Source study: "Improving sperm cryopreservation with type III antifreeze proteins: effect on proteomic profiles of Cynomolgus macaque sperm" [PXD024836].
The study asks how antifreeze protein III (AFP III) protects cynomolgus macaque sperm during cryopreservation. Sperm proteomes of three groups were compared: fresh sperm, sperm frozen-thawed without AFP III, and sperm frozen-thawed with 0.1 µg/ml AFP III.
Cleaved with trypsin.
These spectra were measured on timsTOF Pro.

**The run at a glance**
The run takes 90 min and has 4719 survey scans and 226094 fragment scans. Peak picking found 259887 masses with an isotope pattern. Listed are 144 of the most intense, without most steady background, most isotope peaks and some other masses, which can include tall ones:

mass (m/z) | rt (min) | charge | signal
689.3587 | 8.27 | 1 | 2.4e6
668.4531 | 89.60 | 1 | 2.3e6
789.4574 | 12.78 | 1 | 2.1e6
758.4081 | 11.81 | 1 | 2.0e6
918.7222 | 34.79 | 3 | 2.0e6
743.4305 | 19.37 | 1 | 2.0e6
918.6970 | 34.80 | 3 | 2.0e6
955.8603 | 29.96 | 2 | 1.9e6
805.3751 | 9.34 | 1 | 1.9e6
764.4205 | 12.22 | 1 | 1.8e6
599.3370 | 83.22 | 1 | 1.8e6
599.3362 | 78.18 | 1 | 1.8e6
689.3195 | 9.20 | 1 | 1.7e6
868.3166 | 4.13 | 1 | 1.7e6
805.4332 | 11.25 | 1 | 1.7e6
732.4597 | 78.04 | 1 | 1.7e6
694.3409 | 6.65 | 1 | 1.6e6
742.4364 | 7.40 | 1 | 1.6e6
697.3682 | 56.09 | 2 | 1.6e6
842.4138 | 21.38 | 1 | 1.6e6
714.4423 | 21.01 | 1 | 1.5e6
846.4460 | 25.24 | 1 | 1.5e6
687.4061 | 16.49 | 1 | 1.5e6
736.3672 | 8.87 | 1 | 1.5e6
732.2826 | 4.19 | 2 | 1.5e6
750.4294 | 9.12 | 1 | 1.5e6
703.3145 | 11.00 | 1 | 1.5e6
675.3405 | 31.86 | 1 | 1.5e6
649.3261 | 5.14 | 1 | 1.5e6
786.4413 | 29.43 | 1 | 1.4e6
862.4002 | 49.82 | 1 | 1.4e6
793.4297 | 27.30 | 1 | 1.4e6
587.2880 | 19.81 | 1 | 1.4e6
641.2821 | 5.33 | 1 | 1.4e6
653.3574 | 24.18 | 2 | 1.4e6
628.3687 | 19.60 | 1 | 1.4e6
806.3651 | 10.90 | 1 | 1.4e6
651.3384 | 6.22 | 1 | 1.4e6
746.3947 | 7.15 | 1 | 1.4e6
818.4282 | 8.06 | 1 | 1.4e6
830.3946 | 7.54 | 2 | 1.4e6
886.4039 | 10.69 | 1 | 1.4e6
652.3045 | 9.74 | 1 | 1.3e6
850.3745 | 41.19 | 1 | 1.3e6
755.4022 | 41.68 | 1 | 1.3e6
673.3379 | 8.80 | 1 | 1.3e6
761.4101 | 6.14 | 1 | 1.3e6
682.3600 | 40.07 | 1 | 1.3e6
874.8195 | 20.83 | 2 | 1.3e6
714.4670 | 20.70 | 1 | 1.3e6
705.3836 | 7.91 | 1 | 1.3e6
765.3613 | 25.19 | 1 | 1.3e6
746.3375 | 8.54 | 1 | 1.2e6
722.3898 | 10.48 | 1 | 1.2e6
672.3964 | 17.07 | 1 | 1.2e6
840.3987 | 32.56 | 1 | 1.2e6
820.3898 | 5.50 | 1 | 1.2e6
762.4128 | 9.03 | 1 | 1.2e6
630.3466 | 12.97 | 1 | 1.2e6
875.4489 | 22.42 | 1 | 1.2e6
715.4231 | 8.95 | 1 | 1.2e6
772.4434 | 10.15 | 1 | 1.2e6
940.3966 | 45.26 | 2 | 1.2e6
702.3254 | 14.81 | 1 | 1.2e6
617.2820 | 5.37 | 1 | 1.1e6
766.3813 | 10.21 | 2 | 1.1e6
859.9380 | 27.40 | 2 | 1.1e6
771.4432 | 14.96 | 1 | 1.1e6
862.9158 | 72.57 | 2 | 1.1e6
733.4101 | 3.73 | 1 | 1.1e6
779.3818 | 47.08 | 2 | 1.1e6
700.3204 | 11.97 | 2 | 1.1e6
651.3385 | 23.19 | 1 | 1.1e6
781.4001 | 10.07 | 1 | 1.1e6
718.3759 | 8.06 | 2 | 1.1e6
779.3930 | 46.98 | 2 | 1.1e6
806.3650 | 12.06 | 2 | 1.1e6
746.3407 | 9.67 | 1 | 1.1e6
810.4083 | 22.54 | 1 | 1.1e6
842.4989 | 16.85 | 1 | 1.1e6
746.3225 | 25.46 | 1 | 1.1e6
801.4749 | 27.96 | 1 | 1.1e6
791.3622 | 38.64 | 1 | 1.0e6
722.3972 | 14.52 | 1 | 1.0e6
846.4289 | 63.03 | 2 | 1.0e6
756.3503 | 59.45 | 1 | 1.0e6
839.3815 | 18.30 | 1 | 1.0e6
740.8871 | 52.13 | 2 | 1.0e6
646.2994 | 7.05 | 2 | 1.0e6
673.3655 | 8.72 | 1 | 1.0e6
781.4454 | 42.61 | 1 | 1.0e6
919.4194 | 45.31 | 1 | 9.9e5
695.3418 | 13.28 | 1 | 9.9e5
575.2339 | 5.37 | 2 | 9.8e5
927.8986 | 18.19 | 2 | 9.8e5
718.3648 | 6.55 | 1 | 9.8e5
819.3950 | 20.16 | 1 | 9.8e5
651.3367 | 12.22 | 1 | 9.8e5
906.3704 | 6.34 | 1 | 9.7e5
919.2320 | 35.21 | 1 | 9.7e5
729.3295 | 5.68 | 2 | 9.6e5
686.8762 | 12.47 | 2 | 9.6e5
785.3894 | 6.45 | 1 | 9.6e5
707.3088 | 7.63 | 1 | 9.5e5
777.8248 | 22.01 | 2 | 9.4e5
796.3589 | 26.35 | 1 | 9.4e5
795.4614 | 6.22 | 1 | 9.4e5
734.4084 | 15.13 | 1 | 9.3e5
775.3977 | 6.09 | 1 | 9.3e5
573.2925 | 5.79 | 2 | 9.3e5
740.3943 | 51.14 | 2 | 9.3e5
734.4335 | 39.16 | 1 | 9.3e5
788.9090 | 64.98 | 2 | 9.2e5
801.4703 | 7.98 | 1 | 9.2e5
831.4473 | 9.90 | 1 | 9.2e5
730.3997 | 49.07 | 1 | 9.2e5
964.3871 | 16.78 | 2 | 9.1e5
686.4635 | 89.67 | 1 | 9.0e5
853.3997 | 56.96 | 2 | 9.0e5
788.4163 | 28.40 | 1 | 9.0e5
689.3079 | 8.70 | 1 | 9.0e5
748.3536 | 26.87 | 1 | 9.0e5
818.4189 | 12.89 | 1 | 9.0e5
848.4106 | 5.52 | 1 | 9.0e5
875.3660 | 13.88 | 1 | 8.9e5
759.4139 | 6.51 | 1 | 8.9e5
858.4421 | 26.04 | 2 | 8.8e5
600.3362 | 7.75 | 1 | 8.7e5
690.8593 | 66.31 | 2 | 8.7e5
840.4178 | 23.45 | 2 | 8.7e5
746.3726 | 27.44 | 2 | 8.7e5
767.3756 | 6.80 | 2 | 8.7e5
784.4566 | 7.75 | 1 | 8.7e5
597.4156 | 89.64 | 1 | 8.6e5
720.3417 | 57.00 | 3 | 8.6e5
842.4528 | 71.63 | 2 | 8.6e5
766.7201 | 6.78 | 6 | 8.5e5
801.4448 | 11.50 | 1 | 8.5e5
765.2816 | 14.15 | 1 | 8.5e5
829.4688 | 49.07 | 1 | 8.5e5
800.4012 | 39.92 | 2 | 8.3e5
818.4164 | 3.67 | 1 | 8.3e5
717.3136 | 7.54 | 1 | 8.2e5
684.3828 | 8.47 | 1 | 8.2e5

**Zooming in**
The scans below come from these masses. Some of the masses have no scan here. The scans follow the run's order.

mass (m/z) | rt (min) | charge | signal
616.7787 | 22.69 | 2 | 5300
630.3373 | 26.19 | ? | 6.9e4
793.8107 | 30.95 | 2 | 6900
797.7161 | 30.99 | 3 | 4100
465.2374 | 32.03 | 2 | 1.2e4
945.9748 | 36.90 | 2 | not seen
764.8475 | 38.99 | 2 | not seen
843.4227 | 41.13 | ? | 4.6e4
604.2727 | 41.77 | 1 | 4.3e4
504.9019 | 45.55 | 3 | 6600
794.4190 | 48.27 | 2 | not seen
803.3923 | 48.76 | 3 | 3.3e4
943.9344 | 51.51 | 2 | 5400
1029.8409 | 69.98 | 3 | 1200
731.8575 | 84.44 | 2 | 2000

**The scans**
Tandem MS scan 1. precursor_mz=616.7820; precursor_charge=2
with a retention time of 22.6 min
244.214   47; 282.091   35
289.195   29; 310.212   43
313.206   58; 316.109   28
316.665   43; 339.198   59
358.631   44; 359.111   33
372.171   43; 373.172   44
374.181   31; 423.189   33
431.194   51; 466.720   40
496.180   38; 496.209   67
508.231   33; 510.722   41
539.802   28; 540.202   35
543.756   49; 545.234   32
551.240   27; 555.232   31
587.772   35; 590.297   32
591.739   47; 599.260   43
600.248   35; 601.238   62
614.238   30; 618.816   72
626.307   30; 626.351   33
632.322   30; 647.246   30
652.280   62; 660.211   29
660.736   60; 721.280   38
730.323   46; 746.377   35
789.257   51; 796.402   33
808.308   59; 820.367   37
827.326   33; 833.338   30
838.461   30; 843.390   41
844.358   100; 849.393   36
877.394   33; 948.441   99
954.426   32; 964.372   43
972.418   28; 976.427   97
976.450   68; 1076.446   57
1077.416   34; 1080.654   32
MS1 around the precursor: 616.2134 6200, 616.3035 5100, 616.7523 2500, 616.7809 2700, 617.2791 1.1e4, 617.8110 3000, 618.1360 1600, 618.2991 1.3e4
Assigned peaks: 632.322 y_4 | 374.181 y_5²⁺ +D | 431.194 y_7²⁺ +GG | 372.171 b_3 +IEE | 601.238 b_6 +GGD | 313.206 y_2-H2O | 730.323 y_5-NH3 | 843.390 y_7-H2O | 844.358 y_7-NH3 | 972.418 y_8-H2O | 551.240 y_9-H2O²⁺
Top candidate: IEEGGDWDRR - 0.35

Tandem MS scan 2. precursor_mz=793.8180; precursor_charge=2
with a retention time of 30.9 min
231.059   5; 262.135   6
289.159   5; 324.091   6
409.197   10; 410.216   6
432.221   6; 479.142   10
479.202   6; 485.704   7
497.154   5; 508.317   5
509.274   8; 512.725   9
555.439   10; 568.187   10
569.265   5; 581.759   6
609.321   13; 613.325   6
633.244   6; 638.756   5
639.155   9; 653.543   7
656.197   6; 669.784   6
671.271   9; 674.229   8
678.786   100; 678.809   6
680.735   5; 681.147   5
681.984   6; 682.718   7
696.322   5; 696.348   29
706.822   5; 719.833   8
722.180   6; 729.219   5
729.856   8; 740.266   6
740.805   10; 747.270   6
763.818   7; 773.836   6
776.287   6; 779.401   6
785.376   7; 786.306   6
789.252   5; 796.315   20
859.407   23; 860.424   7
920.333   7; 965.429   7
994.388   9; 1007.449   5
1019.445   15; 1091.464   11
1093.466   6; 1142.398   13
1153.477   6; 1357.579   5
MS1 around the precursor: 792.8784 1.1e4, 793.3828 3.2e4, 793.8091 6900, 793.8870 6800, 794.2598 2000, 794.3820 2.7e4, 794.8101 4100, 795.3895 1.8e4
Assigned peaks: 262.135 y_2 +DK | 409.197 y_3 +F | 609.321 y_5 +TV | 696.348 y_6 +S | 859.407 y_7 +Y | 1019.445 y_8 +C(cam) | 678.809 y_11²⁺ +Q(deam)HA | 231.059 b_2 +DD | 497.154 b_4 +Q(deam)H | 568.187 b_5 +A | 669.784 y_11-H2O²⁺ | 479.142 b_4-H2O
Top candidate: DDQ(deam)HAC(cam)YSTVFDK - 0.95

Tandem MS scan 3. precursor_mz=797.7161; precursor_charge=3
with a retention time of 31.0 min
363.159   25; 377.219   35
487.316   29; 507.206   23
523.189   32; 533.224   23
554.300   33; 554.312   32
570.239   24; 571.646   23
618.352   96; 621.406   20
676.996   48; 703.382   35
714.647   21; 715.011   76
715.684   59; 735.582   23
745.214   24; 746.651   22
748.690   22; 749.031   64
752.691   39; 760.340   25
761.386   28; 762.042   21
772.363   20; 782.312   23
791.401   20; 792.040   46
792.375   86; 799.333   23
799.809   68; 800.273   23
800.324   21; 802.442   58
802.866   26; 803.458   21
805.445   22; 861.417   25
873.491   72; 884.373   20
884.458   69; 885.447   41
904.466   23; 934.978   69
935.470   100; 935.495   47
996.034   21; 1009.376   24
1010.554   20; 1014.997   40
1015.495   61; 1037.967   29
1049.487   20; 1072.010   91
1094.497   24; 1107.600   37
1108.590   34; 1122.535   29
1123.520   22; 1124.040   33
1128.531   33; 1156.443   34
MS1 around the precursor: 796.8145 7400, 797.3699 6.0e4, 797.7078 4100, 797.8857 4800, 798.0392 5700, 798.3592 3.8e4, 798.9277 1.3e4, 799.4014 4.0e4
Assigned peaks: 487.316 y_5 | 703.382 y_7 +SE | 873.491 y_9 +AV | 1010.554 y_10 +H | 1107.600 y_11 +P | 554.300 y_11²⁺ | 618.352 y_12²⁺ +K | 884.458 y_16²⁺ | 934.978 y_17²⁺ +T | 1014.997 y_18²⁺ +C(cam) | 676.996 y_18³⁺ | 1072.010 y_19²⁺ +N | 715.011 y_19³⁺ | 1122.535 y_20²⁺ +T | 748.690 y_20³⁺ | 363.159 b_3 +FTN | 523.189 b_4 +C(cam) | 1156.443 b_9 | 1037.967 b_18²⁺ | 1094.497 b_19²⁺ +L | 792.040 precursor-NH3³⁺ | 792.375 precursor-NH3³⁺+i | 1015.495 y_18²⁺+i
Top candidate: FTNC(cam)TC(cam)C(cam)IVKPHAVSEGLLGK - 0.99

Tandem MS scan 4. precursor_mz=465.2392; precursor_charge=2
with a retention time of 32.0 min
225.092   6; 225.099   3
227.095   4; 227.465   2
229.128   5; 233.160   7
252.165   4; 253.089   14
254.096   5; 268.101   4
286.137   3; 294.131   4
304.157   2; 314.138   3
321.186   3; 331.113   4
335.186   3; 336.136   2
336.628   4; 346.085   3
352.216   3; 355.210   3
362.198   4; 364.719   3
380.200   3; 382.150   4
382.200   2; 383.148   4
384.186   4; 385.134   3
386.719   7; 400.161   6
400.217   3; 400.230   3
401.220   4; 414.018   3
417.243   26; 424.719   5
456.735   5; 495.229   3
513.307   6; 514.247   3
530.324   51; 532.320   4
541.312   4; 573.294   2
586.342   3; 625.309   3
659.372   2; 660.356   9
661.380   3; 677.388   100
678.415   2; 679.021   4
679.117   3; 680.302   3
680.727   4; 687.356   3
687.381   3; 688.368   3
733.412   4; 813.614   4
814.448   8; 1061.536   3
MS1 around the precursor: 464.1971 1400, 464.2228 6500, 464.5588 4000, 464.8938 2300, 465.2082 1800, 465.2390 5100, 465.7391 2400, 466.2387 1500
Assigned peaks: 304.157 y_2 +ER | 417.243 y_3 +L | 530.324 y_4 +L | 677.388 y_5 +F | 814.448 y_6 +H | 253.089 b_2 +DH | 400.161 b_3 +F | 400.217 y_3-NH3 | 513.307 y_4-NH3 | 659.372 y_5-H2O | 660.356 y_5-NH3 | 382.150 b_3-H2O | 495.229 b_4-H2O | 225.099 a_2 | 456.735 precursor-NH3²⁺
Top candidate: DHFLLER - 0.99

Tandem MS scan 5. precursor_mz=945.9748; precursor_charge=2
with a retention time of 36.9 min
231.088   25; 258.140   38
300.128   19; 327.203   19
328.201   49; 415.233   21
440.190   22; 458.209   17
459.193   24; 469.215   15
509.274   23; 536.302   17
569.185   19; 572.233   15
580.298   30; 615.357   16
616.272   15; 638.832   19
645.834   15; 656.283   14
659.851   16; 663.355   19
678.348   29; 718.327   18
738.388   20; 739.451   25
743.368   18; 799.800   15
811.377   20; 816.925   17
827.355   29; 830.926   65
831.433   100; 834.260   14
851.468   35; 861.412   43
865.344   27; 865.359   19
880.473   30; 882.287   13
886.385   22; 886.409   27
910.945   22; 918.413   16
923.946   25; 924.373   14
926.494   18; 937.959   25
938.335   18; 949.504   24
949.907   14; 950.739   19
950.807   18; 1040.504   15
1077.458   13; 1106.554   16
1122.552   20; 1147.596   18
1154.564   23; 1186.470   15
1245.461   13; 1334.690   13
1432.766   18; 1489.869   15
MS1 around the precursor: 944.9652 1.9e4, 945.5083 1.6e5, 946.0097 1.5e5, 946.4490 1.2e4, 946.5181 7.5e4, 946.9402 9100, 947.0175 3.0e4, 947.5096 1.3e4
Assigned peaks: nothing assigned
Top candidate: unassigned

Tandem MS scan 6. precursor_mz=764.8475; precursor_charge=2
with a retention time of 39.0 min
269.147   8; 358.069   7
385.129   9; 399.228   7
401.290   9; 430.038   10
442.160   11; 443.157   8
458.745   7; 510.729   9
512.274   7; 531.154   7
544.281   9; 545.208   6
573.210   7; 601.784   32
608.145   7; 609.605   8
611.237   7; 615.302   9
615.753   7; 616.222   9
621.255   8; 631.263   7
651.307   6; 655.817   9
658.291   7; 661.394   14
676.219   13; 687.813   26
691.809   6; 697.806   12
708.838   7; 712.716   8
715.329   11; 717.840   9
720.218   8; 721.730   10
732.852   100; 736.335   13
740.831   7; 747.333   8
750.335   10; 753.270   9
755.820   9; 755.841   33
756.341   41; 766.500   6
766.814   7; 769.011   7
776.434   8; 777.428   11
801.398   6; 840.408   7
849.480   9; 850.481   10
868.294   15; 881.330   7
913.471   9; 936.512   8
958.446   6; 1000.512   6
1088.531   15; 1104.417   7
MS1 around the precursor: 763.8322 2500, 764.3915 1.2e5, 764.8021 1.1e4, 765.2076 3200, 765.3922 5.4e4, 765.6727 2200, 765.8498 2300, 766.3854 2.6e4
Assigned peaks: 401.290 y_3 +LLR | 661.394 y_5 +LM(ox) | 776.434 y_6 +D | 913.471 y_7 +H | 1000.512 y_8 +S | 544.281 y_9²⁺ +S | 601.784 y_10²⁺ +D | 687.813 y_12²⁺ +GD | 736.335 y_13²⁺ +P | 442.160 b_5 | 616.222 b_7 +SS | 753.270 b_8 +H | 868.294 b_9 +D | 621.255 b_12²⁺ +LM(ox)L | 936.512 y_8-CH4SO | 655.817 y_12-CH4SO²⁺ | 732.852 precursor-CH4SO²⁺ | 755.841 precursor-H2O²⁺ | 756.341 precursor-NH3²⁺ | 385.129 PGDD internal
Top candidate: GPGDDSSHDLM(ox)LLR - 0.99

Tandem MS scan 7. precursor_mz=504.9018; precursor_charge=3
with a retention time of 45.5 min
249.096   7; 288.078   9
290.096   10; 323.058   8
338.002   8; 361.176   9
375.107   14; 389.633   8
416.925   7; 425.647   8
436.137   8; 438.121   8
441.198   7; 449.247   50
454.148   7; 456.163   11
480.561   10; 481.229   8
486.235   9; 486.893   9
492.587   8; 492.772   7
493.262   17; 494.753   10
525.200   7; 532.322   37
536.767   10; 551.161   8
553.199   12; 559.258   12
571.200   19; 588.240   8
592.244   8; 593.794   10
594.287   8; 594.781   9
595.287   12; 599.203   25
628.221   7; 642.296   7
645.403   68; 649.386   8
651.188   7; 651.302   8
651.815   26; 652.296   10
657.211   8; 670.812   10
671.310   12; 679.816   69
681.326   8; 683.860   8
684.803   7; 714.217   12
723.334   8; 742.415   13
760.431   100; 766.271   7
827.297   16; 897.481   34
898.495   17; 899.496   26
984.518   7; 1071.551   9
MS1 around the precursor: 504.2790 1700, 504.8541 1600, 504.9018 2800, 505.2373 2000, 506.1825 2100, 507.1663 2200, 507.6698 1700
Against scan 6, the neutral mass is about 16.00 Da lighter. Moved by the same mass, divided by the ion's charge: scan 6's y_5 to 645.403, y_6 to 760.431, y_7 to 897.481, y_8 to 984.518, y_10²⁺ to 593.794.
Assigned peaks: 532.322 y_4 | 645.403 y_5 +L | 760.431 y_6 +D | 897.481 y_7 +H | 449.247 y_7²⁺ | 984.518 y_8 +S | 1071.551 y_9 +S | 593.794 y_10²⁺ +D | 651.302 y_11²⁺ +D | 679.816 y_12²⁺ +G | 742.415 y_6-H2O | 642.296 y_11-H2O²⁺ | 670.812 y_12-H2O²⁺ | 671.310 y_12-NH3²⁺ | 425.647 b_9-H2O²⁺ | 288.078 GDD internal | 290.096 DSS internal
Top candidate: GPGDDSSHDLMLLR - 0.99

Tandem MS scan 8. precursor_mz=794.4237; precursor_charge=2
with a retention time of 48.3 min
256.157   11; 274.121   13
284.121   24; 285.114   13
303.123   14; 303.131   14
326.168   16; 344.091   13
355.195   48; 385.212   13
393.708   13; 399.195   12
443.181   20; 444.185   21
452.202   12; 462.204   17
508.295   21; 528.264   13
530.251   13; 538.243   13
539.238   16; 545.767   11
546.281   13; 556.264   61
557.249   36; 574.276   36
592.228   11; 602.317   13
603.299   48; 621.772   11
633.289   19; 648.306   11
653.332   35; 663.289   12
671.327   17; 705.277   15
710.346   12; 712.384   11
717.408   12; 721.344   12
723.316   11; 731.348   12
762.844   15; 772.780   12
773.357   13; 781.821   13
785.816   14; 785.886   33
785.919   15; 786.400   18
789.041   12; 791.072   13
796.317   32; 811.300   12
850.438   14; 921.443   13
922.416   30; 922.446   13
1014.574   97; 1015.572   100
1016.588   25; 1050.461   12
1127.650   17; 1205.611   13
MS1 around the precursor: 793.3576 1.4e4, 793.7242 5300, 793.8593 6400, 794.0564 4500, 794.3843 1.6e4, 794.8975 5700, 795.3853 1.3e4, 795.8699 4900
Assigned peaks: 717.408 y_7 | 1014.574 y_10 +PIS | 1127.650 y_11 +L | 303.131 b_3 +SNT | 574.276 b_6 +SAL | 671.327 b_7 +P | 285.114 b_3-H2O | 443.181 b_5-H2O | 556.264 b_6-H2O | 557.249 b_6-NH3 | 546.281 a_6 | 785.919 precursor-NH3²⁺ | 1015.572 y_10+i
Top candidate: SNTSALPISEIAAVSK - 0.75

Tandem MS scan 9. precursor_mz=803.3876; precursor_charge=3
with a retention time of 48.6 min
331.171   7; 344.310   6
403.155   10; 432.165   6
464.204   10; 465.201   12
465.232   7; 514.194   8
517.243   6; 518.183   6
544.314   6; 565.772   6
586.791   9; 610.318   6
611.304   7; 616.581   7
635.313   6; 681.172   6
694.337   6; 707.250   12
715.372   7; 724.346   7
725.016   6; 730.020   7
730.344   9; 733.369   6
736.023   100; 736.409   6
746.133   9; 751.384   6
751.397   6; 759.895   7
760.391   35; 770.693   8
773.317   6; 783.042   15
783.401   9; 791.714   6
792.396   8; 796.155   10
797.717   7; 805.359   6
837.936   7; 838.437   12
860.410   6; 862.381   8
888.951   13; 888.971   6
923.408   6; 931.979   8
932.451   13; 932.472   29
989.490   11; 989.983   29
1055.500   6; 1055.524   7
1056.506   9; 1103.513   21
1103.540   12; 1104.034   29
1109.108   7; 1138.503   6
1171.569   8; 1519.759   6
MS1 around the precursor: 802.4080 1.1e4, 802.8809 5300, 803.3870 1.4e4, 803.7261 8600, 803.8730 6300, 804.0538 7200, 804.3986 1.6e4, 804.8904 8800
Assigned peaks: 792.396 y_7 | 465.232 y_8²⁺ +H | 1171.569 y_10 +LE | 759.895 y_13²⁺ +PHI | 837.936 y_15²⁺ +GV | 931.979 y_17²⁺ +ST | 989.490 y_18²⁺ +D | 1103.540 y_20²⁺ +PM | 736.023 y_20³⁺ | 751.384 y_13-NH3²⁺ | 773.317 b_8-H2O | 797.717 precursor-NH3³⁺ | 838.437 y_15²⁺+i | 1104.034 y_20²⁺+i
Top candidate: TTPMDSTGVPHILEHTVLC(cam)GSR - 0.90

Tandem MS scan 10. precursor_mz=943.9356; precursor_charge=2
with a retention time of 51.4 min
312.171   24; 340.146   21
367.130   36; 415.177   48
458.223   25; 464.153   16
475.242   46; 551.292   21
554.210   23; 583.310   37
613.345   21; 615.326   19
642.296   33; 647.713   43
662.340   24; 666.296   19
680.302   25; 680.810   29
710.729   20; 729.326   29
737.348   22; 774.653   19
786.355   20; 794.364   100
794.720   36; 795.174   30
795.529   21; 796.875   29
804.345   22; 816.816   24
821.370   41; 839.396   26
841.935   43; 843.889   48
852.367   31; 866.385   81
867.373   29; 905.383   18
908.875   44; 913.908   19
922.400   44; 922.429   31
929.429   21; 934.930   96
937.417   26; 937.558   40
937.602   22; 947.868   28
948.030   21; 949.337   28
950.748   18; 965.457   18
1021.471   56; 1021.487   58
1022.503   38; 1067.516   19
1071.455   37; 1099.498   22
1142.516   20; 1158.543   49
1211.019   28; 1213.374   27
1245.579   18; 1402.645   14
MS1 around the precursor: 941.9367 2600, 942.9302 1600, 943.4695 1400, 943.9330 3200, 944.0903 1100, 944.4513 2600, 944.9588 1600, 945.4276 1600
Assigned peaks: 475.242 y_3 +YHR | 821.370 y_6 +C(cam)SV | 922.429 y_7 +T | 1021.487 y_8 +V | 1158.543 y_9 +H | 1245.579 y_10 +S | 680.302 y_11²⁺ +N | 794.364 y_13²⁺ +DL | 415.177 b_4 | 866.385 b_8 | 965.457 b_9 +V | 458.223 y_3-NH3 | 804.345 y_6-NH3 | 905.383 y_7-NH3 | 934.930 precursor-H2O²⁺ | 680.810 y_11²⁺+i
Top candidate: ALDDLNSHVTC(cam)SVYHR - 0.99

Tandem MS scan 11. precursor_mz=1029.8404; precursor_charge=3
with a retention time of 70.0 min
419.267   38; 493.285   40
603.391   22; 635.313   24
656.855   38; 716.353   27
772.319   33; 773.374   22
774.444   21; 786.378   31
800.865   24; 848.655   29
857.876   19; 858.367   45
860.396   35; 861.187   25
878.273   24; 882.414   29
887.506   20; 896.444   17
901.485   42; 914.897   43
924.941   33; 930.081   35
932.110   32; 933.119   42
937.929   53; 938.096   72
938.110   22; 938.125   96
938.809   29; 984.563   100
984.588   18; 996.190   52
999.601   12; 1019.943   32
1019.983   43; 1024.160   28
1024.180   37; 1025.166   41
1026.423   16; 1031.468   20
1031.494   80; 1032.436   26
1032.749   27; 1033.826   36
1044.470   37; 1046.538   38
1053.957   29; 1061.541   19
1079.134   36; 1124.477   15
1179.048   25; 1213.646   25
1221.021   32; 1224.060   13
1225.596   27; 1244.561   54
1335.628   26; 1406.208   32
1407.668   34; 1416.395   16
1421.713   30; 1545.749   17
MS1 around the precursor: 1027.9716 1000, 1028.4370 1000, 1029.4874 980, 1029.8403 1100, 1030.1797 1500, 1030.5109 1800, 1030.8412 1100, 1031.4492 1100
Assigned peaks: 774.444 y_8 | 887.506 y_9 +L | 984.563 y_10 +P | 1213.646 y_12 +DN | 656.855 y_13²⁺ +V | 1406.208 y_27²⁺ | 1545.749 b_14 | 773.374 b_14²⁺ | 937.929 b_17²⁺ +DDV | 1335.628 b_25²⁺ | 1024.180 precursor-NH3³⁺
Top candidate: YIPLYTGHVQSTNADDVDNPLGDIASLAK - 0.90

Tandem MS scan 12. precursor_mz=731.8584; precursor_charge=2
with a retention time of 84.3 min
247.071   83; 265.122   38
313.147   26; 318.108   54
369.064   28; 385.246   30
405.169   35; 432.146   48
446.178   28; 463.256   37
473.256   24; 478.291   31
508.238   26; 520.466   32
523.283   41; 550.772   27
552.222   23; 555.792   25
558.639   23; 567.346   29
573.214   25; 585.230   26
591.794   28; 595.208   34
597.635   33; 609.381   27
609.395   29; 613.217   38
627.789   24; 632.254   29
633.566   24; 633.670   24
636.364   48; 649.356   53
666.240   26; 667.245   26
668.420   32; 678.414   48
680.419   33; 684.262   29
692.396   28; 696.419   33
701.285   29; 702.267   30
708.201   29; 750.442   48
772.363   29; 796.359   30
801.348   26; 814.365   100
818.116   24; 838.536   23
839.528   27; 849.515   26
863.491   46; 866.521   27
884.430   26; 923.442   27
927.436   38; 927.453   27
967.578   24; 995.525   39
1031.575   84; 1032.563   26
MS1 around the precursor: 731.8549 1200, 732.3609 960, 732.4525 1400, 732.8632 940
Assigned peaks: 265.122 y_2 +VM(ox) | 649.356 y_6 | 1031.575 y_10 | 247.071 b_2 +DM | 318.108 b_3 +A | 432.146 b_4 +N | 701.285 b_7 +PTA | 814.365 b_8 +L | 927.453 b_9 +L | 405.169 y_4-H2O | 967.578 y_10-CH4SO | 613.217 b_6-NH3 | 684.262 b_7-NH3 | 796.359 b_8-H2O | 313.147 NPT internal | 609.395 PTALLL internal
Top candidate: DMANPTALLLSAVM(ox) - 0.99

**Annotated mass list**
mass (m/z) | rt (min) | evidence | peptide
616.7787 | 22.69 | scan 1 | IEEGGDWDRR (only a guess)
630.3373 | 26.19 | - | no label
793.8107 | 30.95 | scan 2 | DDQ(deam)HAC(cam)YSTVFDK
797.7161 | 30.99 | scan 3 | FTNC(cam)TC(cam)C(cam)IVKPHAVSEGLLGK
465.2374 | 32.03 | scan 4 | DHFLLER
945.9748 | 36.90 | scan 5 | no label
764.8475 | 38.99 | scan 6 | GPGDDSSHDLM(ox)LLR
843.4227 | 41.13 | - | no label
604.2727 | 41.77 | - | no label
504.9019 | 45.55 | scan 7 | GPGDDSSHDLMLLR
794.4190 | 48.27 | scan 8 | SNTSALPISEIAAVSK (uncertain)
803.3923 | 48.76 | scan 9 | TTPMDSTGVPHILEHTVLC(cam)GSR
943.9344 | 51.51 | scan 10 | ALDDLNSHVTC(cam)SVYHR
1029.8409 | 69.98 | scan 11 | YIPLYTGHVQSTNADDVDNPLGDIASLAK
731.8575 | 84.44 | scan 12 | DMANPTALLLSAVM(ox)